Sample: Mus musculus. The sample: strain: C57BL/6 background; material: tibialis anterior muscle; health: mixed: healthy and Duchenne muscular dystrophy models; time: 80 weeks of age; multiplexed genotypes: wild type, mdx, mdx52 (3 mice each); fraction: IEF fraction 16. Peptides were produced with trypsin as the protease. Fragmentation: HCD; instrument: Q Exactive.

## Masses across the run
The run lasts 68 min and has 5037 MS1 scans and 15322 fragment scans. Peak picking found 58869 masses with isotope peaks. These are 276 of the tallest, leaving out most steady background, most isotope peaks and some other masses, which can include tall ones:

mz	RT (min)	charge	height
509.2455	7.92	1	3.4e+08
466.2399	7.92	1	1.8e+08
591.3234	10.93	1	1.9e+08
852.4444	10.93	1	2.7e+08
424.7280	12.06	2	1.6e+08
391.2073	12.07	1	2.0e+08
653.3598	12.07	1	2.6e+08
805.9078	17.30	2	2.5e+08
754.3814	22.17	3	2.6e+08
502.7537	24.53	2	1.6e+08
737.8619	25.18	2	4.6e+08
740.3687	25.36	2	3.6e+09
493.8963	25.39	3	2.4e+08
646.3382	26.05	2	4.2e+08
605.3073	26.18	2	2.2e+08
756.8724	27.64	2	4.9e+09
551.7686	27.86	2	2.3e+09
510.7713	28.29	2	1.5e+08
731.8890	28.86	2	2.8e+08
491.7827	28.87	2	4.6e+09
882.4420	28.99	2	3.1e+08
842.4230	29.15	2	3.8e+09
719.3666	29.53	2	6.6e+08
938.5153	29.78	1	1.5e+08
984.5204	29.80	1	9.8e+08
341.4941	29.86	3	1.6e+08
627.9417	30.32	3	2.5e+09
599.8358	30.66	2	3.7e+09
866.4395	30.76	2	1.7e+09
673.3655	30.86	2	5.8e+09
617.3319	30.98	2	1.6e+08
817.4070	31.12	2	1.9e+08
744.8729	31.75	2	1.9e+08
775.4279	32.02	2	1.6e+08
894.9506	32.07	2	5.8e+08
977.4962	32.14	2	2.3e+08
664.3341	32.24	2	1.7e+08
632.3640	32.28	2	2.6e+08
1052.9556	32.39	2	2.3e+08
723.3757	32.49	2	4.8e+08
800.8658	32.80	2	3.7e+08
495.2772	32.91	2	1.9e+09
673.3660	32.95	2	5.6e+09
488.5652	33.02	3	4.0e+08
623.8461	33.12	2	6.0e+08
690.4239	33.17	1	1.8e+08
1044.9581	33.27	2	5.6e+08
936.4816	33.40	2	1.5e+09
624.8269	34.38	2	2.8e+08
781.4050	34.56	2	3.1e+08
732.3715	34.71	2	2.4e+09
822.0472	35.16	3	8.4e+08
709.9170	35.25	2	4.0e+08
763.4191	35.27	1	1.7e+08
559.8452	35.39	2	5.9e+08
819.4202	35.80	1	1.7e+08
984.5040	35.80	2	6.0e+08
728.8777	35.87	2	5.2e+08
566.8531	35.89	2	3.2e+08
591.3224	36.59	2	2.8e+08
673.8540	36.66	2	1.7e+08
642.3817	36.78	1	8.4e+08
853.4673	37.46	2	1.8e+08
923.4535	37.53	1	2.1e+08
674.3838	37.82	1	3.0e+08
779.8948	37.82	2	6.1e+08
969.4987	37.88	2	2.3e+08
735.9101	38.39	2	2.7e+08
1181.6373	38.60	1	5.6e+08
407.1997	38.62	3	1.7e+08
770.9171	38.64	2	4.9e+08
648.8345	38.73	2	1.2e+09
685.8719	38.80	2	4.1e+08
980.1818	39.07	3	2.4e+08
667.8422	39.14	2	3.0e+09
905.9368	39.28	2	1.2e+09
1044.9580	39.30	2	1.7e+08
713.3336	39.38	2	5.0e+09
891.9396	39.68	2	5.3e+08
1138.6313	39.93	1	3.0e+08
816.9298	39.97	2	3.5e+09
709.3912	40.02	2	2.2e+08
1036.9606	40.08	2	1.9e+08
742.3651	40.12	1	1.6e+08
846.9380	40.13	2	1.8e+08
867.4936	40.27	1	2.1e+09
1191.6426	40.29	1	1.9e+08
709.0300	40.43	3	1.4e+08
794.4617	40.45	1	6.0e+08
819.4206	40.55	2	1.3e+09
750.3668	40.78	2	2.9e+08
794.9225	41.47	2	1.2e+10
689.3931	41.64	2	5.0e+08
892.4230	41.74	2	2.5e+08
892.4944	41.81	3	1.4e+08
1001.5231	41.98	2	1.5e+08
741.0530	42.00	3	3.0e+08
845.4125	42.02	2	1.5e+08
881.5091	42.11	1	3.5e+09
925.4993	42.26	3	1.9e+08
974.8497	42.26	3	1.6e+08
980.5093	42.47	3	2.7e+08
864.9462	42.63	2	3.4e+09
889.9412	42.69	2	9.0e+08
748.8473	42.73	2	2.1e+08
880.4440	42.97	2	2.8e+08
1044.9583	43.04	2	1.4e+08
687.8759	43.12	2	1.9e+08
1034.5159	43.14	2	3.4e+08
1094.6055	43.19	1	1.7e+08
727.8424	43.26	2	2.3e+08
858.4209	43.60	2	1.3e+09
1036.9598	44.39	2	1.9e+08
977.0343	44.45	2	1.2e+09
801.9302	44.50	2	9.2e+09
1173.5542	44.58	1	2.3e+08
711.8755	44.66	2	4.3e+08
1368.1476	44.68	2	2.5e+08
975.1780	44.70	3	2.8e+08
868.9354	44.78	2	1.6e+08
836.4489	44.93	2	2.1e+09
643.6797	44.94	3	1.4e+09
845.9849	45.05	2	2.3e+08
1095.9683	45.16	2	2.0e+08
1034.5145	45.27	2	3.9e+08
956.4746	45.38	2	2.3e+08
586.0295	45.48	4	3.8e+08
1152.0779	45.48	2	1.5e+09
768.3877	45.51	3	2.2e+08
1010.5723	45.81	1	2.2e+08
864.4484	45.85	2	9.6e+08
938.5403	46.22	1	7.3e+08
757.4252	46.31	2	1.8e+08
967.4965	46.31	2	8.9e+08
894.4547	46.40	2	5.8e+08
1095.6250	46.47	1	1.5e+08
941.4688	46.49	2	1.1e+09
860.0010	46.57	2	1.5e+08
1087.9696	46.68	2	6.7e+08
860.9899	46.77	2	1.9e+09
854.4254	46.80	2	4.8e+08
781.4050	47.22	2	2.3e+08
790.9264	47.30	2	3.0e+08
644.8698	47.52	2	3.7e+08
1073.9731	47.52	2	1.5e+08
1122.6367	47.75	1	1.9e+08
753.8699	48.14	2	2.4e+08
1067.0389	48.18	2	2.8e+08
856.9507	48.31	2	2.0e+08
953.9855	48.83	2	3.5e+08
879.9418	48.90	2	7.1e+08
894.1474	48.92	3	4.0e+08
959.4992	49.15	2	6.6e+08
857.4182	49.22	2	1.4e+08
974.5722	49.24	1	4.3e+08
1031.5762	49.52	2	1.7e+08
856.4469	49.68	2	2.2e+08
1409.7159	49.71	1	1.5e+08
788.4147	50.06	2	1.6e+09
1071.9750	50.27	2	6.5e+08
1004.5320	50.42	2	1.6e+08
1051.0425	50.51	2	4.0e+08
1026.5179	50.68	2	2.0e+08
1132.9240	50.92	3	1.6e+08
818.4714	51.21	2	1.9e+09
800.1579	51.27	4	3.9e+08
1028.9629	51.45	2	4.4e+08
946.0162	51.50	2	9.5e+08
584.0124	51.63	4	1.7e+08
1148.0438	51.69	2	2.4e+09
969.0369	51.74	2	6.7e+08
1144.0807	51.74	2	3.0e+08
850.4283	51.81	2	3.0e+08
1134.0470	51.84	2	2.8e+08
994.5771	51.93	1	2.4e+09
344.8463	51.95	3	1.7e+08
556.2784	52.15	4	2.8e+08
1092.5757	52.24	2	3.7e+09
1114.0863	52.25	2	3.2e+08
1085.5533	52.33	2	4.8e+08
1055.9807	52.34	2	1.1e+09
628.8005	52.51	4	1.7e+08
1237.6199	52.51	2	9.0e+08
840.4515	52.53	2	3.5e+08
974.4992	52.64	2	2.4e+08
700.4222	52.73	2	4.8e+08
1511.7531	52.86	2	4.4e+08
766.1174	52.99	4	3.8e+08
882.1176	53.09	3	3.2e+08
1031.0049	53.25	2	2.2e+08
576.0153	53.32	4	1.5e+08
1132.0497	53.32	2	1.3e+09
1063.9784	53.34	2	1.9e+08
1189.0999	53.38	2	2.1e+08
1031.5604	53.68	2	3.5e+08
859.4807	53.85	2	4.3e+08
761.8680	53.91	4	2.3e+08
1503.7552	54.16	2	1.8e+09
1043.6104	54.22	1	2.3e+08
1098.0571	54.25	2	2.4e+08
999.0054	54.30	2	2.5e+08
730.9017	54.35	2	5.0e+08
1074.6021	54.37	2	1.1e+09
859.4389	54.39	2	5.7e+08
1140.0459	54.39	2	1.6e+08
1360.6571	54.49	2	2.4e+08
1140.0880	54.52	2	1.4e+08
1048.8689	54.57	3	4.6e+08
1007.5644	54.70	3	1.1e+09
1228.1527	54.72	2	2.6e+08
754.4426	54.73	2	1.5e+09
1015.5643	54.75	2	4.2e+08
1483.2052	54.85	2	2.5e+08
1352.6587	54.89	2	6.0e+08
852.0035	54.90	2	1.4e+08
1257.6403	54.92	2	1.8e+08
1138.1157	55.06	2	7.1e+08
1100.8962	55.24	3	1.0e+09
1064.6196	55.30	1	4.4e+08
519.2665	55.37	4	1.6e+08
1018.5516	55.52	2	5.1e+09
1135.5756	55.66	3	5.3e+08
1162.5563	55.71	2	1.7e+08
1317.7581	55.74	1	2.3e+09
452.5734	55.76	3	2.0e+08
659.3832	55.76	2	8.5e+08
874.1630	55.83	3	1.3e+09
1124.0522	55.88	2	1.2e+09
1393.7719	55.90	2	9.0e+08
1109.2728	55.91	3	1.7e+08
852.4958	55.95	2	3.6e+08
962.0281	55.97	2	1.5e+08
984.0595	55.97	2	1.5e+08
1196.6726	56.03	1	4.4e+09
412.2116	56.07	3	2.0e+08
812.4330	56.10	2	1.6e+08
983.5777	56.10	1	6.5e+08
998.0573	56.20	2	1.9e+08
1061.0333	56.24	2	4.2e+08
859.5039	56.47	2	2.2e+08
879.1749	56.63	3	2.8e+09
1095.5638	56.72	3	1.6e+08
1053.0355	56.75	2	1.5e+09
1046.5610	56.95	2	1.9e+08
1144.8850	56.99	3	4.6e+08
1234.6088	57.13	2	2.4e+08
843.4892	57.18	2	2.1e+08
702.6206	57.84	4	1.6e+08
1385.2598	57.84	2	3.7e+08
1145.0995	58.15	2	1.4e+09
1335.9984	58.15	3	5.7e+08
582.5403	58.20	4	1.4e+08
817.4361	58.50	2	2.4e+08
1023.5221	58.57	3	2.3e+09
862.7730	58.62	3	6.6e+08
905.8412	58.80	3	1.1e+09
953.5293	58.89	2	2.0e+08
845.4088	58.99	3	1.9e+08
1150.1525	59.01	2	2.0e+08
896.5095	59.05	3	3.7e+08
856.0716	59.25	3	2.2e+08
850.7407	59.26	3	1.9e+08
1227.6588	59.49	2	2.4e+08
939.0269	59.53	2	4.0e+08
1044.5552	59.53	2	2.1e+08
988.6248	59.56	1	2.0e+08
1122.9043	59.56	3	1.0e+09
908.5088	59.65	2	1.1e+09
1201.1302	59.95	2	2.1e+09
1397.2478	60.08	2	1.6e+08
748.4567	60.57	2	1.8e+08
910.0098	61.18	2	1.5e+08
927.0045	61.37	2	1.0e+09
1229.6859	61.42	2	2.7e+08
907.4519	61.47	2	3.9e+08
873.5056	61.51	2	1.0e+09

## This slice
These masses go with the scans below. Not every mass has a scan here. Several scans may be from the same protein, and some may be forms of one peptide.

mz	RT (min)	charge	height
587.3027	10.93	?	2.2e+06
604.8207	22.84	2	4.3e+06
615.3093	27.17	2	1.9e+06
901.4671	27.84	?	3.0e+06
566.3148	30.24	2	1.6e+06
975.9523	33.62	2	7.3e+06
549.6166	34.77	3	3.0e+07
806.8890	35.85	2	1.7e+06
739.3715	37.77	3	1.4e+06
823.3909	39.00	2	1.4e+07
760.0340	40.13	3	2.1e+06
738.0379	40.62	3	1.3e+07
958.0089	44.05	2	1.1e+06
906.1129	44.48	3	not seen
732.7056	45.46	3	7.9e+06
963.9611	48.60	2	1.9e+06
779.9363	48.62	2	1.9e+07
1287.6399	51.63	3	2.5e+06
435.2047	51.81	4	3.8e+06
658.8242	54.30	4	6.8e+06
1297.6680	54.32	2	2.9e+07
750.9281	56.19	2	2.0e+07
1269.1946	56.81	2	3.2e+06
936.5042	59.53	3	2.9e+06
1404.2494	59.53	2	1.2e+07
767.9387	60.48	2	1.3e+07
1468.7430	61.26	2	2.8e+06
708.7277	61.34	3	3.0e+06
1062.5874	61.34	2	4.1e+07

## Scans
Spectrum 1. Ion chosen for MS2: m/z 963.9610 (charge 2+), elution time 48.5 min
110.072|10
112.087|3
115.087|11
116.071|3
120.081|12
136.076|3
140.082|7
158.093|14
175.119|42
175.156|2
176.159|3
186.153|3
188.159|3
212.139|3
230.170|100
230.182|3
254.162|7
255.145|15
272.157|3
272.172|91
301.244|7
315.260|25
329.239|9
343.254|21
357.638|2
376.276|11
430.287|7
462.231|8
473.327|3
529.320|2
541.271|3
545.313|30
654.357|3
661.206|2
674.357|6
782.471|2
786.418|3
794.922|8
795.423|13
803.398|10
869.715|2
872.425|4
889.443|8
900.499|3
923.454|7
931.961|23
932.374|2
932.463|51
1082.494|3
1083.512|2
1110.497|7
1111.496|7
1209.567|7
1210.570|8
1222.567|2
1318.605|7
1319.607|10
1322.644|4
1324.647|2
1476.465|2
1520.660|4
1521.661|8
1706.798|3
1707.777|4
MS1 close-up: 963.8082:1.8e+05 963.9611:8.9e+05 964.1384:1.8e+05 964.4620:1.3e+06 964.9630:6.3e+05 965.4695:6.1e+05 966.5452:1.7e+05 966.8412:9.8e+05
First choice: (+229.16)-ISDEEC(+57.02)FVLGM(+15.99)EPR 99%
Protein: DNA-directed RNA polymerase II subunit RPB1 (Polr2a, P08775)
Annotation: 230.170 (tag ion), 272.172 (y2), 175.119 (y1), 545.313 (b3), 315.260 (a1), 931.961 (p-CH4SO^2), 343.254 (b1), 255.145 (y2-NH3), 158.093 (y1-NH3), 120.081 (F immonium), 803.398 (b5), 1319.607 (y11-CH4SO+i), 1210.570 (b8+i), 1111.496 (b7+i), 1318.605 (y11-CH4SO), 1110.497 (b7), 254.162 (y2-H2O), 430.287 (b2), 1209.567 (b8), 674.357 (b4), 1322.644 (b9), 1520.660 (y13-CH4SO), 112.087 (R-NH3 immonium), 541.271 (y5-CH4SO), 900.499 (y8-CH4SO), 654.357 (y6-CH4SO)

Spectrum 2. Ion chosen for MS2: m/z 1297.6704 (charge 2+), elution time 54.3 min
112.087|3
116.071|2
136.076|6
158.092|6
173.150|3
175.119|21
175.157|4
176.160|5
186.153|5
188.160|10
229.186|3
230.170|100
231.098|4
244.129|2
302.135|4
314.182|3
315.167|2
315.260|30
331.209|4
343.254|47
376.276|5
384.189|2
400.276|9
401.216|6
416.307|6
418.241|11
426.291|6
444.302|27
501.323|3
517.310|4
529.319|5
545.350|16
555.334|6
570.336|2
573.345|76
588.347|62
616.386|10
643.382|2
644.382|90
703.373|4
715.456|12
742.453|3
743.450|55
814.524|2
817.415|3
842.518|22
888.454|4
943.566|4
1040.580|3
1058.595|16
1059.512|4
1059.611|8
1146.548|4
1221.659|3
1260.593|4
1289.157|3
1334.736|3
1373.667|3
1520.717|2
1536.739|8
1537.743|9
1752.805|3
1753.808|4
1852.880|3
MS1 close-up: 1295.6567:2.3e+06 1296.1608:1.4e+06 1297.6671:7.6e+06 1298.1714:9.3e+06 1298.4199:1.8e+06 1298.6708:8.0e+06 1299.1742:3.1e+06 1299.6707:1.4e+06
First choice: (+229.16)-LTEAVVTDYLNSGNANDAVSGVR 99%
Protein: Eukaryotic translation initiation factor 4 gamma 2 (Eif4g2, Q62448)
Annotation: 230.170 (tag ion), 644.382 (b4), 573.345 (b3), 588.347 (y6), 743.450 (b5), 343.254 (b1), 315.260 (a1), 444.302 (b2), 842.518 (b6), 175.119 (y1), 1058.595 (b8), 545.350 (a3), 715.456 (a5), 418.241 (y4), 616.386 (a4), 1537.743 (y15+i), 1536.739 (y15), 158.092 (y1-NH3), 555.334 (b3-H2O), 426.291 (b2-H2O), 136.076 (Y immonium), 401.216 (y4-NH3), 416.307 (a2), 1260.593 (y13), 331.209 (y3), 703.373 (y7), 1059.512 (y11), 517.310 (y5), 1146.548 (y12), 231.098 (int TE), 888.454 (y9), 943.566 (b7), 1753.808 (y17+i), 302.135 (int TEA), 1373.667 (y14), 1334.736 (b10), 1752.805 (y17), 1289.157 (p-NH3^2), 314.182 (y3-NH3), 1221.659 (b9), 1040.580 (b8-H2O), 112.087 (R-NH3 immonium), 817.415 (y8), 244.129 (int VSG), 570.336 (y6-H2O), 814.524 (a6), 315.167 (int LNS)

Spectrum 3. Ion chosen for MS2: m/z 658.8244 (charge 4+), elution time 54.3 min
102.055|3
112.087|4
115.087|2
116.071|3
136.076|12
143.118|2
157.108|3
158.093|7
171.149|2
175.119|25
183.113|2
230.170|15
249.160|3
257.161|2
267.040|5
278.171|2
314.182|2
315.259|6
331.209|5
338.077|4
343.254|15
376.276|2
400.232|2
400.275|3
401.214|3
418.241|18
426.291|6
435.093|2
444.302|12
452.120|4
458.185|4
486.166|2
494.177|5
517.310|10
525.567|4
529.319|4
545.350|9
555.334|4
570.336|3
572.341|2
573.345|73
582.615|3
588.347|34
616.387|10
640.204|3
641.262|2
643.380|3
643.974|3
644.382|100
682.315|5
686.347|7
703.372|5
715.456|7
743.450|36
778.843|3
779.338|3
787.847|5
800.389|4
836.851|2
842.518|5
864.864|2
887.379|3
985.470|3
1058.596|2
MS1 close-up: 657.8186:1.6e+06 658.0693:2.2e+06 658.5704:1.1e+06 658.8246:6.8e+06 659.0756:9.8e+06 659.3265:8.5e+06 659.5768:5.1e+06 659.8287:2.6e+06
Compared with scan 2, this peptide measures about 37.94 Da heavier. Shared peaks include that scan's b5, b6, b8, y1, y3, y4, y5 and y6.
First choice: (+229.16)-LTEAVVTDYLNSGNANDAVSGVR, carrying a calcium ion in place of two protons (+37.947 Da) at an undetermined site 90%
Protein: Eukaryotic translation initiation factor 4 gamma 2 (Eif4g2, Q62448)
Annotation: 644.382 (b4), 573.345 (b3), 743.450 (b5), 588.347 (y6), 175.119 (y1), 418.241 (y4), 343.254 (b1), 230.170 (tag ion), 444.302 (b2), 136.076 (Y immonium), 616.387 (a4), 517.310 (y5), 545.350 (a3), 715.456 (a5), 158.093 (y1-NH3), 315.259 (a1), 426.291 (b2-H2O), 331.209 (y3), 787.847 (y15^2), 842.518 (b6), 555.334 (b3-H2O), 112.087 (R-NH3 immonium), 401.214 (y4-NH3), 570.336 (y6-H2O), 157.108 (y1-H2O), 779.338 (y15-NH3^2), 778.843 (y15-H2O^2), 102.055 (E immonium), 887.379 (y17-NH3^2), 314.182 (y3-NH3), 400.232 (y4-H2O), 641.262 (y13-NH3^2), 257.161 (y2-NH3), 836.851 (y16-NH3^2), 1058.596 (b8)

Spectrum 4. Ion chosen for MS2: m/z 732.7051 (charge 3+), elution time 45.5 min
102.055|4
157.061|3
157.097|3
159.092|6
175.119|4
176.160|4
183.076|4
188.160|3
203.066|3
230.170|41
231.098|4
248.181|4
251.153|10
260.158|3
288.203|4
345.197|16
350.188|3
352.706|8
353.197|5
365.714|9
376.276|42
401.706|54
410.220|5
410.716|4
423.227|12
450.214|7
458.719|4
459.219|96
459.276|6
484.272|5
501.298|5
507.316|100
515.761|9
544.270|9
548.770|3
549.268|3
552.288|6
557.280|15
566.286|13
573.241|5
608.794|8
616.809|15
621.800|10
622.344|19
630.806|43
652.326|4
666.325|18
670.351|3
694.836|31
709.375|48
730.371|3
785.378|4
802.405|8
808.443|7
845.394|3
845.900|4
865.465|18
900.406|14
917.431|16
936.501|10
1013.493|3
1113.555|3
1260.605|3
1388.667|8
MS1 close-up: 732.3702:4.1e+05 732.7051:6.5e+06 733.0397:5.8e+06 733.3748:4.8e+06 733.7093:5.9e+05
First choice: (+229.16)-DRWDDLTEAGVSDMK(+229.16) 99%
Protein: Podocalyxin (Podxl, Q9R0M4)
Annotation: 507.316 (y2), 459.219 (b5^2), 401.706 (b4^2), 709.375 (y4), 630.806 (b8^2), 376.276 (y1), 230.170 (tag ion), 694.836 (b10^2), 622.344 (y3), 865.465 (y6), 666.325 (b9^2), 917.431 (b5), 345.197 (b1), 557.280 (b7-H2O^2), 900.406 (b5-NH3), 566.286 (b7^2), 621.800 (b8-H2O^2), 251.153 (b2^2), 936.501 (y7), 515.761 (b6^2), 802.405 (b4), 1388.667 (b10), 808.443 (y5), 450.214 (b5-H2O^2), 159.092 (W immonium), 484.272 (b2-NH3), 573.241 (int RWDD), 501.298 (b2), 845.900 (b13^2+i), 785.378 (b4-NH3), 102.055 (E immonium), 231.098 (int TE), 203.066 (int SD), 1260.605 (b8), 157.097 (int GV), 670.351 (b3-NH3), 1013.493 (b6-NH3), 1113.555 (b7-H2O), 845.394 (b13^2)

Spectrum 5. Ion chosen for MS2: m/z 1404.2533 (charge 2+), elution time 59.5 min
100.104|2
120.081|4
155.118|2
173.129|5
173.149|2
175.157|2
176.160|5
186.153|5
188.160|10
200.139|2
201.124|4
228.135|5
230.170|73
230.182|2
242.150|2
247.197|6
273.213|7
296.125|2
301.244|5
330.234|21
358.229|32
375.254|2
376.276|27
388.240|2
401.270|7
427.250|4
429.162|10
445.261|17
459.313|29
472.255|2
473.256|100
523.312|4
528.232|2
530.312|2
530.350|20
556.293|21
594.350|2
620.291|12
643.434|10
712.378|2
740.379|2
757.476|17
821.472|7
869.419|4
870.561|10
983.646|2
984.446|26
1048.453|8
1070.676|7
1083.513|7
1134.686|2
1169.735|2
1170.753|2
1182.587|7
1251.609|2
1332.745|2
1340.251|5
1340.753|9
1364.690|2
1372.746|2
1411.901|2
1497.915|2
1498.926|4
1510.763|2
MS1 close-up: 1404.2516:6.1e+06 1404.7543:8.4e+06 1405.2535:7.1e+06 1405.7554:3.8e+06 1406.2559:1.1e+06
First choice: (+229.16)-QDM(+15.99)PSEDVVSLQVSLINLAM(+15.99)K(+229.16) 90%
Protein: Vacuolar protein sorting-associated protein 35 (Vps35, Q9EQH3)
Annotation: 473.256 (b2), 230.170 (tag ion), 358.229 (b1), 459.313 (y2-CH4SO), 376.276 (y1), 984.446 (b7-CH4SO), 556.293 (b3-CH4SO), 330.234 (a1), 530.350 (y3-CH4SO), 445.261 (a2), 757.476 (y5-CH4SO), 620.291 (b3), 429.162 (int PSED), 643.434 (y4-CH4SO), 870.561 (y6-CH4SO), 1048.453 (b7), 1070.676 (y8-CH4SO), 1083.513 (b8-CH4SO), 1182.587 (b9-CH4SO), 821.472 (y5), 869.419 (b6-CH4SO), 523.312 (y2), 983.646 (y7-CH4SO), 740.379 (b5-CH4SO), 594.350 (y3), 528.232 (int PSEDV), 1510.763 (b12-CH4SO), 1134.686 (y8), 1497.915 (y12-CH4SO)

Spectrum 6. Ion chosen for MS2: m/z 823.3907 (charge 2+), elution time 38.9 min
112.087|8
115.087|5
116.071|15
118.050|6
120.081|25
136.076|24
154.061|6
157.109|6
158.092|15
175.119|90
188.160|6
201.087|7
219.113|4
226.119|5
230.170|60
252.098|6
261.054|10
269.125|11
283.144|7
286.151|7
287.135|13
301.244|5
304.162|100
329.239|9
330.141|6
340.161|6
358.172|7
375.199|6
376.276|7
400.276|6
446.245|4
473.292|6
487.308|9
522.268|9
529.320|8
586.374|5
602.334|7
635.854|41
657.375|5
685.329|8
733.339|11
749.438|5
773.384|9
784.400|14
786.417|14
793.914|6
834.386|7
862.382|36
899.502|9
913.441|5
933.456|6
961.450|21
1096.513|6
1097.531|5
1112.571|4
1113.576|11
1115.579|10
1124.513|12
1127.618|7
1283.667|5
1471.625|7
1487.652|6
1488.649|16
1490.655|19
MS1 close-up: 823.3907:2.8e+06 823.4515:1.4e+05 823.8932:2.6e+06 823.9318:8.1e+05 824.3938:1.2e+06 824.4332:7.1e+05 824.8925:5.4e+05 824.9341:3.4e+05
First choice: (+229.16)-C(+57.02)DK(+100.02)EVYFAER 90%
Protein: Cysteine-rich protein 1 (Crip1, P63254)
Annotation: 304.162 (y2), 175.119 (y1), 230.170 (tag ion), 862.382 (b4), 120.081 (F immonium), 136.076 (Y immonium), 961.450 (b5), 158.092 (y1-NH3), 784.400 (y6), 287.135 (y2-NH3), 1124.513 (b6), 733.339 (b3), 522.268 (y4), 112.087 (R-NH3 immonium), 685.329 (y5), 286.151 (y2-H2O), 201.087 (int AE), 834.386 (a4), 358.172 (y3-NH3), 933.456 (a5), 157.109 (y1-H2O), 375.199 (y3), 1096.513 (a6), 913.441 (y7), 219.113 (int FA)

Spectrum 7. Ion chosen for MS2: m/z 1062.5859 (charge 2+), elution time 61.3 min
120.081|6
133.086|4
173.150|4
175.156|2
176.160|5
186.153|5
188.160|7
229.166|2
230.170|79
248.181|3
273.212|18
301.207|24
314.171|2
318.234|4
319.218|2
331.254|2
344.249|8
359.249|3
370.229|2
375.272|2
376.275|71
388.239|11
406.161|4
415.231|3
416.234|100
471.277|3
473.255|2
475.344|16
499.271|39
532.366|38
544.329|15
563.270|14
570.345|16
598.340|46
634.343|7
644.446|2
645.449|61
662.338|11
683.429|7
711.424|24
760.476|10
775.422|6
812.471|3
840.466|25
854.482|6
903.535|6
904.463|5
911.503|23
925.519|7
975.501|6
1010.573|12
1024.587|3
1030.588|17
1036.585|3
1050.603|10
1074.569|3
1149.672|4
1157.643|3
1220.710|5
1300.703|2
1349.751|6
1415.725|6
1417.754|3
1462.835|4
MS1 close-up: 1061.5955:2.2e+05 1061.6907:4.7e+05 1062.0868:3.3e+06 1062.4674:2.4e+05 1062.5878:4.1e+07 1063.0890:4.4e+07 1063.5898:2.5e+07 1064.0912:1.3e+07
First choice: (+229.16)-ADM(+15.99)VIEAVFE(+14.02)DLGVK(+229.16) 90%
Protein: Trifunctional enzyme subunit alpha, mitochondrial (Hadha, Q8BMS1)
Annotation: 416.234 (b2), 230.170 (tag ion), 376.275 (y1), 645.449 (y4), 598.340 (b4-CH4SO), 499.271 (b3-CH4SO), 532.366 (y3), 840.466 (b6-CH4SO), 301.207 (b1), 711.424 (b5-CH4SO), 911.503 (b7-CH4SO), 273.212 (a1), 1030.588 (p-CH4SO^2), 475.344 (y2), 563.270 (b3), 1010.573 (b8-CH4SO), 662.338 (b4), 388.239 (a2), 1050.603 (y7), 760.476 (y5), 634.343 (a4), 903.535 (y6), 120.081 (F immonium), 1415.725 (b11-CH4SO), 1349.751 (y10), 775.422 (b5), 975.501 (b7), 1220.710 (y9), 904.463 (b6), 406.161 (int FE(+14.02)D), 1149.672 (y8), 1462.835 (y11), 1157.643 (b9-CH4SO), 1074.569 (b8), 359.249 (y1-NH3), 1300.703 (b10-CH4SO), 314.171 (int IEA)

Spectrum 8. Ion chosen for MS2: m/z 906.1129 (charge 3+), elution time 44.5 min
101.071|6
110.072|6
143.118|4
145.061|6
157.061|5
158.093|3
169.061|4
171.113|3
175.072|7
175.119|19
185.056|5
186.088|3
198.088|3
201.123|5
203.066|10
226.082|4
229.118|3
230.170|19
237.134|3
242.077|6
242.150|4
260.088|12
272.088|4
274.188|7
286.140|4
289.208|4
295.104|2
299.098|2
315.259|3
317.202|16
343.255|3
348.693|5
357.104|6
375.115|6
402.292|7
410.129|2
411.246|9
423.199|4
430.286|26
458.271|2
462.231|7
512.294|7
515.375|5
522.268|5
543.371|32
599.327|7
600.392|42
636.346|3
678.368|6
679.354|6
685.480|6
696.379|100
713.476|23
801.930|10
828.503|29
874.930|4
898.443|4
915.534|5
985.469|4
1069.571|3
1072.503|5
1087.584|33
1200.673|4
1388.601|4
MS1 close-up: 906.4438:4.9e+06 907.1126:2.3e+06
First choice: (+229.16)-SLLGLDSGDLQGGSDSSSDPSTHVR 99%
Protein: Tuberin (Tsc2, Q61037)
Annotation: 696.379 (y6), 600.392 (b4), 1087.584 (b9), 543.371 (b3), 828.503 (b6), 430.286 (b2), 713.476 (b5), 175.119 (y1), 230.170 (tag ion), 317.202 (b1), 260.088 (int DSG), 203.066 (int DS), 411.246 (y3), 599.327 (y5), 175.072 (int SS), 274.188 (y2), 402.292 (a2), 512.294 (y4), 145.061 (int SG), 375.115 (int DSGD), 685.480 (a5), 242.077 (int DSG-H2O), 101.071 (Q immonium), 110.072 (H immonium), 678.368 (y6-H2O), 679.354 (y6-NH3), 348.693 (y6^2), 185.056 (int DS-H2O), 1072.503 (y10), 157.061 (int SS-H2O), 915.534 (b7), 522.268 (int PSTHV), 515.375 (a3), 201.123 (int LD-CO), 985.469 (y9), 286.140 (int GLD), 242.150 (int LQ), 1388.601 (y14), 1200.673 (b10), 289.208 (a1), 898.443 (y8), 143.118 (int LG-CO), 423.199 (int PSTH), 171.113 (int LG), 237.134 (int HV), 1069.571 (b9-H2O), 186.088 (int QG), 158.093 (y1-NH3), 229.118 (int LD)

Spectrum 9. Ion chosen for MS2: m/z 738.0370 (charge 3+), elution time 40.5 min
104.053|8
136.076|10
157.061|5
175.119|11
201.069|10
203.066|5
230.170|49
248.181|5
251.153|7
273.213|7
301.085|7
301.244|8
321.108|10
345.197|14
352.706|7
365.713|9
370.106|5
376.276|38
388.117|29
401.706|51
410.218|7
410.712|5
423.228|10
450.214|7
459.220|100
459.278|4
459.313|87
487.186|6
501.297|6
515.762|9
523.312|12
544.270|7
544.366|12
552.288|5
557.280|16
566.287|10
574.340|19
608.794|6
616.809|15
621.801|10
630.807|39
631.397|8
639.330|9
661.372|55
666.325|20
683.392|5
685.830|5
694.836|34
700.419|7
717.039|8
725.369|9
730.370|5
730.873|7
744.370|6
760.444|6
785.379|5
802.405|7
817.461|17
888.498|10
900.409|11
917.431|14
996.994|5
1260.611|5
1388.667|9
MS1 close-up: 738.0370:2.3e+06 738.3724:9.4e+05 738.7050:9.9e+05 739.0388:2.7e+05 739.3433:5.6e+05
Against scan 4, this peptide measures about 16.00 Da heavier. Recurring here: that scan's b6^2, b7^2, b8, b8^2, b9^2, b10, b10^2 and y1. Shifted by that mass: scan 4's y2 to 523.312, y4 to 725.369.
First choice: (+229.16)-DRWDDLTEAGVSDM(+15.99)K(+229.16) 99%
Protein: Podocalyxin (Podxl, Q9R0M4)
Annotation: 459.220 (b5^2), 459.313 (y2-CH4SO), 661.372 (y4-CH4SO), 401.706 (b4^2), 230.170 (tag ion), 630.807 (b8^2), 376.276 (y1), 694.836 (b10^2), 666.325 (b9^2), 574.340 (y3-CH4SO), 817.461 (y6-CH4SO), 557.280 (b7-H2O^2), 917.431 (b5), 345.197 (b1), 523.312 (y2), 900.409 (b5-NH3), 888.498 (y7-CH4SO), 566.287 (b7^2), 621.801 (b8-H2O^2), 515.762 (b6^2), 639.330 (y10-H2O^2), 725.369 (y4), 1388.667 (b10), 104.053 (M immonium), 450.214 (b5-H2O^2), 802.405 (b4), 251.153 (b2^2), 760.444 (y5-CH4SO), 501.297 (b2), 744.370 (b11^2), 785.379 (b4-NH3), 203.066 (int SD), 1260.611 (b8), 685.830 (b10-H2O^2)

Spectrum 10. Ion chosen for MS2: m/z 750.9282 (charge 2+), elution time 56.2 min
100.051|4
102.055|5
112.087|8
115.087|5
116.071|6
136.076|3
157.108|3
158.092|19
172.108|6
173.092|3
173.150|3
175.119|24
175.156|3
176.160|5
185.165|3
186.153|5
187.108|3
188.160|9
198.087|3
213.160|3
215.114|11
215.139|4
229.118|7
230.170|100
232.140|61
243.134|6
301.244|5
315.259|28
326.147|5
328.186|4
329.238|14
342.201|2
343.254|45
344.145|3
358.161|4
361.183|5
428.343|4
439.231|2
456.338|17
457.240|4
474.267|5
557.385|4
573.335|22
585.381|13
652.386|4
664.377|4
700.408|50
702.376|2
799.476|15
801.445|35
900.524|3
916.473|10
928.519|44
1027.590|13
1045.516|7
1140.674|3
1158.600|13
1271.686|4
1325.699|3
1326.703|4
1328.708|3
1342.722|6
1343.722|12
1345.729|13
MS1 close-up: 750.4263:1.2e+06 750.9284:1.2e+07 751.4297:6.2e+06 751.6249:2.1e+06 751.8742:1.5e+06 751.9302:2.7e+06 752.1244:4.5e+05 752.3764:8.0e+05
First choice: (+229.16)-LLEDVEVLEGR 99%
Protein: Striated muscle-specific serine/threonine-protein kinase (Speg, Q62407)
Annotation: 230.170 (tag ion), 232.140 (y2), 700.408 (b4), 343.254 (b1), 928.519 (b6), 801.445 (y7), 315.259 (a1), 175.119 (y1), 573.335 (y5), 158.092 (y1-NH3), 456.338 (b2), 799.476 (b5), 1027.590 (b7), 1158.600 (y10), 585.381 (b3), 215.114 (y2-NH3), 916.473 (y8), 112.087 (R-NH3 immonium), 1045.516 (y9), 229.118 (int VE), 243.134 (int LE), 474.267 (y4), 102.055 (E immonium), 361.183 (y3), 428.343 (a2), 358.161 (int LED), 215.139 (int LE-CO), 457.240 (y4-NH3), 557.385 (a3), 328.186 (int VEV), 213.160 (int VL), 900.524 (a6), 157.108 (y1-H2O), 1140.674 (b8), 344.145 (int EDV), 185.165 (int VL-CO), 702.376 (y6), 342.201 (int EVL)

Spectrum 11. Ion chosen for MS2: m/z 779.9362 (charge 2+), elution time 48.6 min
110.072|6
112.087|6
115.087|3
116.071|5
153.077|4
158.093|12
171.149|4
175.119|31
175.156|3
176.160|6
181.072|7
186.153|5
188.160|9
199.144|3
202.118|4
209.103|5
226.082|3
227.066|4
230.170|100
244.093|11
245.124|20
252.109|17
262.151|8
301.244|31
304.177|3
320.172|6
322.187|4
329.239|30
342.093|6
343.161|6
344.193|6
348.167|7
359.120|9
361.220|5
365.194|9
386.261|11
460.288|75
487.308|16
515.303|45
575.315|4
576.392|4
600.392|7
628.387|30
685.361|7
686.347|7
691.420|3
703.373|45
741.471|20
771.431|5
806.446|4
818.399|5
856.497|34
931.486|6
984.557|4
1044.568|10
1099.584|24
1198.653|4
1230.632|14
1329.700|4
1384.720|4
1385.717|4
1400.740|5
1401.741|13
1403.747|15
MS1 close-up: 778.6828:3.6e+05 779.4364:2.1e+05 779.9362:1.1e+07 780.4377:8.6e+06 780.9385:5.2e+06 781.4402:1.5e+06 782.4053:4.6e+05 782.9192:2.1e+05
First choice: (+229.16)-VGELLDQDVVSR 99%
Protein: ADP-ribosylhydrolase ARH3 (Adprs, Q8CG72)
Annotation: 230.170 (tag ion), 460.288 (y4), 703.373 (y6), 515.303 (b3), 856.497 (b6), 301.244 (a1), 175.119 (y1), 329.239 (b1), 628.387 (b4), 1099.584 (b8), 741.471 (b5), 245.124 (y2-NH3), 487.308 (a3), 1230.632 (y11), 158.093 (y1-NH3), 244.093 (int DQ), 386.261 (b2), 1044.568 (y9), 359.120 (int DQD), 262.151 (y2), 686.347 (y6-NH3), 600.392 (a4), 685.361 (y6-H2O), 343.161 (int QDV), 344.193 (y3-NH3), 112.087 (R-NH3 immonium), 931.486 (y8), 361.220 (y3), 818.399 (y7), 1198.653 (b9), 984.557 (b7), 171.149 (int VV-CO), 575.315 (y5), 199.144 (int VV)

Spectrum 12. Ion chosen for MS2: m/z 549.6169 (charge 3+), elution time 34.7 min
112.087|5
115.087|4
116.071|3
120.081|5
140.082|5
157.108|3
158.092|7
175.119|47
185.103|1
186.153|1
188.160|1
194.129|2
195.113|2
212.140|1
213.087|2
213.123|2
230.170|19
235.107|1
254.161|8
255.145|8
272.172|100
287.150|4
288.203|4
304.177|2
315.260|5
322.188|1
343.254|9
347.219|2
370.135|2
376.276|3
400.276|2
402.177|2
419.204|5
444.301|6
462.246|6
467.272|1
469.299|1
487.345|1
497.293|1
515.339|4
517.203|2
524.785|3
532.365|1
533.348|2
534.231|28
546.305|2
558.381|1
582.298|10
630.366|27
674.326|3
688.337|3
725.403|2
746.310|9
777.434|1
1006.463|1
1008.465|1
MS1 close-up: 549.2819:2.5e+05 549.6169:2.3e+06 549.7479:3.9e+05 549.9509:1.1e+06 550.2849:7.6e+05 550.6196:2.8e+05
First choice: (+229.16)-LTADFRDDPDPR 99%
Protein: Aspartate aminotransferase, cytoplasmic (Got1, P05201)
Annotation: 272.172 (y2), 175.119 (y1), 534.231 (int DFRD), 630.366 (b4), 230.170 (tag ion), 582.298 (b8^2), 343.254 (b1), 255.145 (y2-NH3), 254.161 (y2-H2O), 158.092 (y1-NH3), 444.301 (b2), 120.081 (F immonium), 315.260 (a1), 419.204 (int DFR), 112.087 (R-NH3 immonium), 515.339 (b3), 157.108 (y1-H2O), 524.785 (b7^2), 688.337 (b10^2), 304.177 (int FR), 213.087 (int DP), 487.345 (a3), 777.434 (b5), 467.272 (b6^2)

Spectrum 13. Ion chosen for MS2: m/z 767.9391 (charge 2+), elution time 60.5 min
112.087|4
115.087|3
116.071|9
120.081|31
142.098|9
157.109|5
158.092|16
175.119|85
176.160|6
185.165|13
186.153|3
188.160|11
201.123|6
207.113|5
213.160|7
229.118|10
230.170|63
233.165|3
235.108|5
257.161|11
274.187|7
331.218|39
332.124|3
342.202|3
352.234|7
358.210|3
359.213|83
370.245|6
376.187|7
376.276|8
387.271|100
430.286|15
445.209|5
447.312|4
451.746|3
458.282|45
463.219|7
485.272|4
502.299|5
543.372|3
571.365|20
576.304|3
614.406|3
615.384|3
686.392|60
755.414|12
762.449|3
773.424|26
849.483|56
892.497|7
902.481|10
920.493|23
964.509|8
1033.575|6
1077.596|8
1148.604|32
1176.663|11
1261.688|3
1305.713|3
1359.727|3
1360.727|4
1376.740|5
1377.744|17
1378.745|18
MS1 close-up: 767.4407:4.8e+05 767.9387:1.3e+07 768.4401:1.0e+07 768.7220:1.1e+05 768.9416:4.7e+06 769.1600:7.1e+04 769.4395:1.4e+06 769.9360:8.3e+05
First choice: (+229.16)-EVLDSFLDLVR 99%
Protein: Amino acid transporter (Slc1a5, Q5U647)
Annotation: 387.271 (y3), 175.119 (y1), 359.213 (b1), 230.170 (tag ion), 686.392 (b4), 849.483 (y7), 458.282 (b2), 331.218 (a1), 1148.604 (b8), 120.081 (F immonium), 773.424 (b5), 920.493 (b6), 571.365 (b3), 158.092 (y1-NH3), 430.286 (a2), 185.165 (int VL-CO), 755.414 (b5-H2O), 257.161 (y2-NH3), 1176.663 (y10), 229.118 (int LD), 902.481 (b6-H2O), 1077.596 (y9), 964.509 (y8), 892.497 (a6), 213.160 (int VL), 274.187 (y2), 463.219 (int LDSF), 376.187 (int FLD), 370.245 (y3-NH3), 201.123 (int LD-CO), 1033.575 (b7), 235.108 (int SF), 502.299 (y4), 157.109 (y1-H2O), 207.113 (int SF-CO), 112.087 (R-NH3 immonium), 485.272 (y4-NH3), 762.449 (y6), 342.202 (int LDL), 615.384 (y5), 543.372 (a3), 1261.688 (b9)

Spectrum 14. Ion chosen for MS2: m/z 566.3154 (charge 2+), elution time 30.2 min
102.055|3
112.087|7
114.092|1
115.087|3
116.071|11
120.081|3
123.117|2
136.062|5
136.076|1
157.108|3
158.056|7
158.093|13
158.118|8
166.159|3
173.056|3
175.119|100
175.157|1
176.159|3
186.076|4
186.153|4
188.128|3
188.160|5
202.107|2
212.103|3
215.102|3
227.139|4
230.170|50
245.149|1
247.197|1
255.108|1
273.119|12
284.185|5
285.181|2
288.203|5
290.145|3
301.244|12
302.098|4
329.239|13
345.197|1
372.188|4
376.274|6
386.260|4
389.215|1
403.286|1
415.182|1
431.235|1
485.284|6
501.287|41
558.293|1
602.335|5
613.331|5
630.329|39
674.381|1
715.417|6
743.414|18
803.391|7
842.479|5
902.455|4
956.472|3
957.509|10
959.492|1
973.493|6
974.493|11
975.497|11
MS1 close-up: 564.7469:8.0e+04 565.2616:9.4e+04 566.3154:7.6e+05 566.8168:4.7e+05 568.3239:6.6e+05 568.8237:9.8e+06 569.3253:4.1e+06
First choice: (+229.16)-VGDEIVDR 99%
Protein: Phospholipase D2 (Pld2, P97813)
Annotation: 175.119 (y1), 230.170 (tag ion), 501.287 (b3), 630.329 (b4), 743.414 (b5), 158.093 (y1-NH3), 329.239 (b1), 273.119 (y2-NH3), 301.244 (a1), 957.509 (b7), 112.087 (R-NH3 immonium), 803.391 (y7), 715.417 (a5), 602.335 (a4), 842.479 (b6), 613.331 (y5-H2O), 302.098 (int GDE), 372.188 (y3-NH3), 386.260 (b2), 290.145 (y2), 157.108 (y1-H2O), 215.102 (int VD), 102.055 (E immonium), 173.056 (int GD), 389.215 (y3), 415.182 (int GDEI)

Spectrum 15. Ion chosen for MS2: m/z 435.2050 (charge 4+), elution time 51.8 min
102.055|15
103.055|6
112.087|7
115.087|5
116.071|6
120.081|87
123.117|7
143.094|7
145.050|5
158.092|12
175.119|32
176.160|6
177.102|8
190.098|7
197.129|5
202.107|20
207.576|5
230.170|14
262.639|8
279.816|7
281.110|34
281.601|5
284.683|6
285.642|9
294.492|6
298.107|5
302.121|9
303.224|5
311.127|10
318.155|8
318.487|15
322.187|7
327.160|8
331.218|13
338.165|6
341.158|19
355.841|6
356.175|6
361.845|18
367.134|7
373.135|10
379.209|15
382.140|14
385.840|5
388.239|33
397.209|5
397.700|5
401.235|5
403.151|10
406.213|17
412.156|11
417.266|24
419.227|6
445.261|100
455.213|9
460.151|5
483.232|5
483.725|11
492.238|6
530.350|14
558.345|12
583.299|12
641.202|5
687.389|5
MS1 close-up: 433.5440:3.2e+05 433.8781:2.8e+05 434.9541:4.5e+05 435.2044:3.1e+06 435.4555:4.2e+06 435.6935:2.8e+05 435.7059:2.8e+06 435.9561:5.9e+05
First choice: (+229.16)-TGGLEIDSDFGGFR + a calcium ion in place of two protons (+37.947 Da) (site open) 90%
Protein: Apoptosis-inducing factor 1, mitochondrial (Aifm1, Q9Z0X1)
Annotation: 445.261 (b3), 120.081 (F immonium), 388.239 (b2), 175.119 (y1), 417.266 (a3), 102.055 (E immonium), 379.209 (y3), 530.350 (a4), 230.170 (tag ion), 331.218 (b1), 558.345 (b4), 158.092 (y1-NH3), 583.299 (y5), 412.156 (y7^2), 403.151 (y7-H2O^2), 112.087 (R-NH3 immonium), 322.187 (y2), 303.224 (a1), 687.389 (b5)

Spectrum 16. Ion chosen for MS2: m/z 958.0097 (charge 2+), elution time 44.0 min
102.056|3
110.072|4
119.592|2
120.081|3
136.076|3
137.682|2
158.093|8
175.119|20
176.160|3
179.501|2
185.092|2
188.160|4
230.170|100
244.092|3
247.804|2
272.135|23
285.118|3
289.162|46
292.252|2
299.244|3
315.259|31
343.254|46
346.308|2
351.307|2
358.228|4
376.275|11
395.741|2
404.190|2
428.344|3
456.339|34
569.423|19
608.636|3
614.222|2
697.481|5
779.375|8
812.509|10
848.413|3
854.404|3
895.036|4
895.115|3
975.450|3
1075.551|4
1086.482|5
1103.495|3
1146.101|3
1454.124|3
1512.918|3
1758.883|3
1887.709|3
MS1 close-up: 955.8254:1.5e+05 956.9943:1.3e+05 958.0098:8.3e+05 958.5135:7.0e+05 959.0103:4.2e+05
First choice: (+229.16)-LLLQDQENSLQDNR 99%
Protein: PHD finger protein 3 (Phf3, B2RQG2)
Annotation: 230.170 (tag ion), 289.162 (y2), 343.254 (b1), 456.339 (b2), 315.259 (a1), 272.135 (y2-NH3), 175.119 (y1), 569.423 (b3), 812.509 (b5), 158.093 (y1-NH3), 697.481 (b4), 1086.482 (y9-NH3), 428.344 (a2), 975.450 (y8), 244.092 (int QD), 102.056 (E immonium), 404.190 (y3)

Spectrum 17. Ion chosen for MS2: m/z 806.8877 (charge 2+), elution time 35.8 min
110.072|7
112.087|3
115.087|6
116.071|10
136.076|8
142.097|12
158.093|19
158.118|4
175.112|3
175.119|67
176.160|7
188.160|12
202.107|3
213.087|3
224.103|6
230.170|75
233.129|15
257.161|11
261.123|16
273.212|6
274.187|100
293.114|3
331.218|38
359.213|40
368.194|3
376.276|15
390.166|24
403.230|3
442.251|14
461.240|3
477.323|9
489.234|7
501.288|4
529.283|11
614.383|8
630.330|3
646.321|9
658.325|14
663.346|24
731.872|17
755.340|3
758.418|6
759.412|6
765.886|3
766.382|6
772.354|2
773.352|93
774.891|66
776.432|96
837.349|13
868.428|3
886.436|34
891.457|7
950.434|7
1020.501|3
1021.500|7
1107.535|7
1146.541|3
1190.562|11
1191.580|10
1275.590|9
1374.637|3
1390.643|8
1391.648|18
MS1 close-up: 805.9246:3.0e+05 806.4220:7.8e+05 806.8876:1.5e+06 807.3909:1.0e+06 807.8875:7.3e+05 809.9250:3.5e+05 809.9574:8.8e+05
First choice: (+229.16)-EM(+15.99)SEDLPYEVR 99%
Protein: Aspartoacylase (Aspa, Q8R3P0)
Annotation: 274.187 (y2), 776.432 (y6), 773.352 (b5-CH4SO), 230.170 (tag ion), 175.119 (y1), 774.891 (p-CH4SO^2), 359.213 (b1), 331.218 (a1), 886.436 (b6-CH4SO), 663.346 (y5), 390.166 (int PYE), 158.093 (y1-NH3), 261.123 (int PY), 233.129 (int PY-CO), 442.251 (b2-CH4SO), 658.325 (b4-CH4SO), 837.349 (b5), 1190.562 (y10-CH4SO), 257.161 (y2-NH3), 529.283 (b3-CH4SO), 646.321 (y5-NH3), 1275.590 (b9-CH4SO), 136.076 (Y immonium), 489.234 (int DLPY), 950.434 (b6), 1107.535 (y9), 891.457 (y7), 758.418 (y6-H2O), 1020.501 (y8), 293.114 (int YE), 403.230 (y3), 112.087 (R-NH3 immonium)

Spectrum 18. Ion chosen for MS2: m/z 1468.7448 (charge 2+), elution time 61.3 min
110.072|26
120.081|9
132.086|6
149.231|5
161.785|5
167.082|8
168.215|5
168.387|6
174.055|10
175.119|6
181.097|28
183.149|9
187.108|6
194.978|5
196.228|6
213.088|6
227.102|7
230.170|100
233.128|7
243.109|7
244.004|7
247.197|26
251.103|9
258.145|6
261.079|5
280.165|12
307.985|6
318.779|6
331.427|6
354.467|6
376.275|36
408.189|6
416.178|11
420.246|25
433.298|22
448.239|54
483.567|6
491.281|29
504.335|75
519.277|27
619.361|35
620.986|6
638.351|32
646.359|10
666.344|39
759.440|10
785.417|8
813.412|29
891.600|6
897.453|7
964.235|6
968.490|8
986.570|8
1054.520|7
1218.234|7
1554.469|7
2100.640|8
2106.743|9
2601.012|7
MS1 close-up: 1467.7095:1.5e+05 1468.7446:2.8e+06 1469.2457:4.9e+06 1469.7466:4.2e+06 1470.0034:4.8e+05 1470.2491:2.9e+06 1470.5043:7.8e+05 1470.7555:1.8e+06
First choice: (+229.16)-W(+31.99)AFFM(+15.99)ASGPYLDEIAELVDAGK(+229.16) 35%
Protein: NAD(P)H oxidoreductase RTN4IP1, mitochondrial (Rtn4ip1, Q924D0), if the peptide is right
Annotation: 230.170 (tag ion), 504.335 (y3), 448.239 (b1), 666.344 (b3), 376.275 (y1), 619.361 (y4), 638.351 (a3), 813.412 (b4), 491.281 (a2), 519.277 (b2), 420.246 (a1), 433.298 (y2), 120.081 (F immonium), 785.417 (a4), 1054.520 (b7-CH4SO)

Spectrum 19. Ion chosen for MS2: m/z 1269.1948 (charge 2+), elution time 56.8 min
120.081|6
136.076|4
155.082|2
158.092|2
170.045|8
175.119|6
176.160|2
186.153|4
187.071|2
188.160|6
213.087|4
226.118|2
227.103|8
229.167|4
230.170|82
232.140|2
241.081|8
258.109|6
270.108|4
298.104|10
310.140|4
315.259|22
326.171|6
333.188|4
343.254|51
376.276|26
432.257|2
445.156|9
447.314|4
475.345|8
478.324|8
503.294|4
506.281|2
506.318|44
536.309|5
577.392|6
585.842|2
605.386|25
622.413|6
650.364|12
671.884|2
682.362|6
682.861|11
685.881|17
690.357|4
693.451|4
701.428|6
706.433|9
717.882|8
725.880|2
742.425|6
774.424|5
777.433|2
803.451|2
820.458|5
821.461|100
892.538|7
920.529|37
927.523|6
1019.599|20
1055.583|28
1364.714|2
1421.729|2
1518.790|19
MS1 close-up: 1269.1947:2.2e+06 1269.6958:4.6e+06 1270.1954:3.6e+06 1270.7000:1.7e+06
First choice: (+229.16)-LYVTDVVPGPPDGAPEVVAVTGR 99%
Protein: Striated muscle-specific serine/threonine-protein kinase (Speg, Q62407)
Annotation: 821.461 (b5), 230.170 (tag ion), 343.254 (b1), 506.318 (b2), 920.529 (b6), 1055.583 (y11), 605.386 (b3), 315.259 (a1), 1019.599 (b7), 1518.790 (y16), 682.861 (y14^2), 706.433 (b4), 478.324 (a2), 227.103 (int PE), 892.538 (a6), 175.119 (y1), 577.392 (a3), 701.428 (y7), 927.523 (y9), 326.171 (int PEV), 333.188 (y3), 213.087 (int PD), 136.076 (Y immonium), 503.294 (y5), 310.140 (int PPD), 270.108 (int PDG), 155.082 (int PG), 803.451 (b5-H2O), 1364.714 (y14), 432.257 (y4), 158.092 (y1-NH3), 232.140 (y2), 1421.729 (y15), 226.118 (int GAP)

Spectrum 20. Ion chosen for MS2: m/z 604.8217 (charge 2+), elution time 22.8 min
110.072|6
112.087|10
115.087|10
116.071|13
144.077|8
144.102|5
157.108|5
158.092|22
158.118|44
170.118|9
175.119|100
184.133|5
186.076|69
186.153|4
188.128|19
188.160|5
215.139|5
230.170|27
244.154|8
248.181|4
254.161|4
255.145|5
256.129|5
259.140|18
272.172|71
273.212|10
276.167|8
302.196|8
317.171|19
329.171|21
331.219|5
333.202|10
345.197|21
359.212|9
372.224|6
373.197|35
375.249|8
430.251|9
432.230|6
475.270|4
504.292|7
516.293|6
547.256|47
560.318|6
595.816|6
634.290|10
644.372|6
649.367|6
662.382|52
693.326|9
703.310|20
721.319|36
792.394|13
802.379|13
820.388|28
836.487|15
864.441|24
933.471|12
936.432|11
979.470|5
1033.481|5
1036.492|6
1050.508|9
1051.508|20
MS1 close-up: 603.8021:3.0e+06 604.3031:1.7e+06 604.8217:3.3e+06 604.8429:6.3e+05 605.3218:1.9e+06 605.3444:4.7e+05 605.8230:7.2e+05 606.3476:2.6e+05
First choice: (+229.16)-DSDSSVLTR 99%
Protein: TSC22 domain family protein 2 (Tsc22d2, E9Q7M2)
Annotation: 175.119 (y1), 662.382 (y6), 547.256 (b3), 721.319 (b5), 820.388 (b6), 230.170 (tag ion), 864.441 (y8), 158.092 (y1-NH3), 345.197 (b1), 703.310 (b5-H2O), 259.140 (y2-NH3), 792.394 (a6), 802.379 (b6-H2O), 933.471 (b7), 634.290 (b4), 112.087 (R-NH3 immonium), 693.326 (a5), 276.167 (y2), 372.224 (y3-NH3), 595.816 (p-H2O^2), 644.372 (y6-H2O), 432.230 (b2), 215.139 (int LT), 157.108 (y1-H2O)

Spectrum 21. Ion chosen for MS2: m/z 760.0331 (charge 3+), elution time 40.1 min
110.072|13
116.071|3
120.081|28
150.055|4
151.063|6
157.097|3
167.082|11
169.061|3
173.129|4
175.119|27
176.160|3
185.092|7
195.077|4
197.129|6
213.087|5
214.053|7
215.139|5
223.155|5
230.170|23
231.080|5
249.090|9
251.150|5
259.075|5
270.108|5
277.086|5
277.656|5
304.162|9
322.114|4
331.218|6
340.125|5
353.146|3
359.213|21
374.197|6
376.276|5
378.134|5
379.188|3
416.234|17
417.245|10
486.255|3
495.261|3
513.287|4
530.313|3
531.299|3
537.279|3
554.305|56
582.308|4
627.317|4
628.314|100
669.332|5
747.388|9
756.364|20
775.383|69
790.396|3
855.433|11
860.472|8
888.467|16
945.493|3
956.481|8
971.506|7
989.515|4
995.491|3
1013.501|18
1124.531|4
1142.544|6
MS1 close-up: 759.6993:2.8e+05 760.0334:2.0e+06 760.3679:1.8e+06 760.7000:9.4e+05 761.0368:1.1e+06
First choice: (+229.16)-EGPN(+0.98)FITM(+15.99)EGTVSDHIER 99%
Protein: Phosphorylase b kinase regulatory subunit beta (Phkb, Q7TSH2)
Annotation: 628.314 (b4), 775.383 (b5), 554.305 (y4), 120.081 (F immonium), 175.119 (y1), 230.170 (tag ion), 359.213 (b1), 756.364 (y6), 1013.501 (y9), 416.234 (b2), 888.467 (b6), 110.072 (H immonium), 855.433 (y7), 417.245 (y3), 747.388 (a5), 304.162 (y2), 249.090 (int TM(+15.99)), 956.481 (y8), 860.472 (a6), 185.092 (int PN(+0.98)-CO), 971.506 (b7-H2O), 197.129 (int IT-H2O), 1142.544 (y10), 331.218 (a1), 251.150 (int HI), 259.075 (int M(+15.99)E-H2O), 669.332 (y5), 215.139 (int IT), 340.125 (int SDH), 270.108 (int GPN(+0.98)), 277.086 (int M(+15.99)E), 277.656 (y4^2), 213.087 (int PN(+0.98)), 223.155 (int HI-CO), 231.080 (int TM(+15.99)-H2O), 378.134 (int TM(+15.99)E), 322.114 (int SDH-H2O), 989.515 (b7), 1124.531 (y10-H2O), 513.287 (b3), 995.491 (y9-H2O), 537.279 (y4-NH3)

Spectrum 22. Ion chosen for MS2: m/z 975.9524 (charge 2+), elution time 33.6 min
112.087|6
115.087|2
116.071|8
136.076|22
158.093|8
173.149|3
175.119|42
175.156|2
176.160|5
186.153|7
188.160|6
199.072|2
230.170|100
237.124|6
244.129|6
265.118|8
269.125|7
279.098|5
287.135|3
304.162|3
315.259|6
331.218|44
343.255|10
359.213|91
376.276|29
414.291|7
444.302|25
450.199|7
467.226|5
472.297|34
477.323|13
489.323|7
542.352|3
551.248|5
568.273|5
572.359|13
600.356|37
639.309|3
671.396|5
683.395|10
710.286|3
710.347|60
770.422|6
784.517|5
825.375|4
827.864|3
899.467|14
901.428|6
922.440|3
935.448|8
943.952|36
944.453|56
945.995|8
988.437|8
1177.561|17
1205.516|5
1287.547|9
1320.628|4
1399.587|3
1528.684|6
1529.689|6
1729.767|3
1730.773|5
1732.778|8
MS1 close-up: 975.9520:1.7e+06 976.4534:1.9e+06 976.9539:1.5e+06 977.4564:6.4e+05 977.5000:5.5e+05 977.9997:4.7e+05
First choice: (+229.16)-EIQM(+15.99)SEYDAATYER 99%
Protein: von Willebrand factor A domain-containing protein 8 (Vwa8, Q8CC88)
Annotation: 230.170 (tag ion), 359.213 (b1), 710.347 (y6), 944.453 (p-CH4SO^2+i), 331.218 (a1), 175.119 (y1), 600.356 (b3), 943.952 (p-CH4SO^2), 472.297 (b2), 444.302 (a2), 136.076 (Y immonium), 1177.561 (b8-CH4SO), 899.467 (b6-CH4SO), 572.359 (a3), 683.395 (b4-CH4SO), 1287.547 (y11-CH4SO), 158.093 (y1-NH3), 265.118 (int TY), 988.437 (y8), 450.199 (y3-NH3), 1529.689 (y13-CH4SO+i), 112.087 (R-NH3 immonium), 1528.684 (y13-CH4SO), 244.129 (int AAT), 770.422 (b5-CH4SO), 237.124 (int TY-CO), 551.248 (y4-NH3), 568.273 (y4), 467.226 (y3), 279.098 (int YD), 825.375 (y7), 639.309 (y5), 304.162 (y2), 287.135 (y2-NH3)

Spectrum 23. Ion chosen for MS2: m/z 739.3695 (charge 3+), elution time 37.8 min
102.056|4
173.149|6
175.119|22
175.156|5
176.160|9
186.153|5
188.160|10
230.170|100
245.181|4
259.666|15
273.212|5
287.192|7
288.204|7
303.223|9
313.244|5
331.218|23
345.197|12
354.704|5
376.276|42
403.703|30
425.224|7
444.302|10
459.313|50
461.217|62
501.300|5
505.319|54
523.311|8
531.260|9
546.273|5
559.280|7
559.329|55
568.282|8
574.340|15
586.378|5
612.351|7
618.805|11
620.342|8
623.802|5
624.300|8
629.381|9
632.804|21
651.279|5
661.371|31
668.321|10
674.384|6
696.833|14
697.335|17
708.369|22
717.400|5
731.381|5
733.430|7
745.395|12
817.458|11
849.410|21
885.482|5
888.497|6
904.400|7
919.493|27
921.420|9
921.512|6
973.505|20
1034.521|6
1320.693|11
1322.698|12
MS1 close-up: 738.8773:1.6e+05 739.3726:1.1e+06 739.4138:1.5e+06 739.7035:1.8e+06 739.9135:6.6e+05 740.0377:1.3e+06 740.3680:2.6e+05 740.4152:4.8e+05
Against scan 9, this peptide measures about 4.00 Da heavier. The peaks in common include scan 9's b1, b2, y1 and y2. Moved by the same mass, divided by the ion's charge: that scan's b4^2 to 403.703, b5 to 921.420, b5^2 to 461.217, b7^2 to 568.282, b8^2 to 632.804.
First choice: (+229.16)-DRW(+3.99)DDLTEAGVSDM(+15.99)K(+229.16) 85%
Protein: Podocalyxin (Podxl, Q9R0M4)
Annotation: 230.170 (tag ion), 461.217 (b5^2), 459.313 (y2-CH4SO), 376.276 (y1), 661.371 (y4-CH4SO), 403.703 (b4^2), 632.804 (b8^2), 697.335 (y11-NH3^2), 574.340 (y3-CH4SO), 696.833 (b10^2), 345.197 (b1), 817.458 (y6-CH4SO), 668.321 (b9^2), 921.420 (b5), 568.282 (b7^2), 624.300 (b8-H2O^2+i), 523.311 (y2), 559.280 (b7-H2O^2), 904.400 (b5-NH3), 888.497 (y7-CH4SO), 623.802 (b8-H2O^2), 501.300 (b2), 102.056 (E immonium)

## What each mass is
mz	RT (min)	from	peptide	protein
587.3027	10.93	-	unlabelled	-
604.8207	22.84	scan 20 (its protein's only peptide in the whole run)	(+229.16)-DSDSSVLTR	Tsc22d2 (rests on one peptide)
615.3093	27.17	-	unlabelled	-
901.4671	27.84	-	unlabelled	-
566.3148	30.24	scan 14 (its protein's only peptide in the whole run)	(+229.16)-VGDEIVDR	Pld2 (rests on one peptide)
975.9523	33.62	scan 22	(+229.16)-EIQM(+15.99)SEYDAATYER	Vwa8
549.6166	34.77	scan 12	(+229.16)-LTADFRDDPDPR	Got1
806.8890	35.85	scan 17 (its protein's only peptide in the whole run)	(+229.16)-EM(+15.99)SEDLPYEVR	Aspa (rests on one peptide)
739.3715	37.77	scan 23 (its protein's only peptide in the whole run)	(+229.16)-DRW(+3.99)DDLTEAGVSDM(+15.99)K(+229.16)	Podxl (rests on one peptide)
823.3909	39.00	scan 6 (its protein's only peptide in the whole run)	(+229.16)-C(+57.02)DK(+100.02)EVYFAER	Crip1 (rests on one peptide)
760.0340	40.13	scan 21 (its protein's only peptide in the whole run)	(+229.16)-EGPN(+0.98)FITM(+15.99)EGTVSDHIER	Phkb (rests on one peptide)
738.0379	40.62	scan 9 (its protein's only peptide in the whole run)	(+229.16)-DRWDDLTEAGVSDM(+15.99)K(+229.16)	Podxl (rests on one peptide)
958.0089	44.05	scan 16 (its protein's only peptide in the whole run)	(+229.16)-LLLQDQENSLQDNR	Phf3 (rests on one peptide)
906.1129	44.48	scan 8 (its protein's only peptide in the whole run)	(+229.16)-SLLGLDSGDLQGGSDSSSDPSTHVR	Tsc2 (rests on one peptide)
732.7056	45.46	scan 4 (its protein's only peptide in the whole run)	(+229.16)-DRWDDLTEAGVSDMK(+229.16)	Podxl (rests on one peptide)
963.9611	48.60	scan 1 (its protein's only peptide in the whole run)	(+229.16)-ISDEEC(+57.02)FVLGM(+15.99)EPR	Polr2a (rests on one peptide)
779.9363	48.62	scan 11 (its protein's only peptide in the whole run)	(+229.16)-VGELLDQDVVSR	Adprs (rests on one peptide)
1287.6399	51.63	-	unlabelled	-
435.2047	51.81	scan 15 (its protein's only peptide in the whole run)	(+229.16)-TGGLEIDSDFGGFR + a calcium ion in place of two protons (+37.947 Da) (site open)	Aifm1 (rests on one peptide)
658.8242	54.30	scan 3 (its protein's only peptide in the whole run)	(+229.16)-LTEAVVTDYLNSGNANDAVSGVR and a calcium ion in place of two protons (+37.947 Da), position not fixed by the fragments	Eif4g2 (rests on one peptide)
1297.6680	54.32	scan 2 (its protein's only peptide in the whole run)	(+229.16)-LTEAVVTDYLNSGNANDAVSGVR	Eif4g2 (rests on one peptide)
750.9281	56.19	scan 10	(+229.16)-LLEDVEVLEGR	Speg
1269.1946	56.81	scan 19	(+229.16)-LYVTDVVPGPPDGAPEVVAVTGR	Speg
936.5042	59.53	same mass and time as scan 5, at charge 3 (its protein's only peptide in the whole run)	(+229.16)-QDM(+15.99)PSEDVVSLQVSLINLAM(+15.99)K(+229.16)	Vps35 (rests on one peptide)
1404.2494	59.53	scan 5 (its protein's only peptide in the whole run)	(+229.16)-QDM(+15.99)PSEDVVSLQVSLINLAM(+15.99)K(+229.16)	Vps35 (rests on one peptide)
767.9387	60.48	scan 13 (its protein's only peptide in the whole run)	(+229.16)-EVLDSFLDLVR	Slc1a5 (rests on one peptide)
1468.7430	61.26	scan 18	(+229.16)-W(+31.99)AFFM(+15.99)ASGPYLDEIAELVDAGK(+229.16) (only a guess)	Rtn4ip1, if the peptide is right
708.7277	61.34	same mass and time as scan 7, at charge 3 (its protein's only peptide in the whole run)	(+229.16)-ADM(+15.99)VIEAVFE(+14.02)DLGVK(+229.16)	Hadha (rests on one peptide)
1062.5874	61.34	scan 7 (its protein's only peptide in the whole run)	(+229.16)-ADM(+15.99)VIEAVFE(+14.02)DLGVK(+229.16)	Hadha (rests on one peptide)

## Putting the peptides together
- Scans 10 and 19: 2 peptides of Striated muscle-specific serine/threonine-protein kinase (Speg, Q62407). These scans cover residues 1074-1084 and 1280-1302 of its 3262 residues.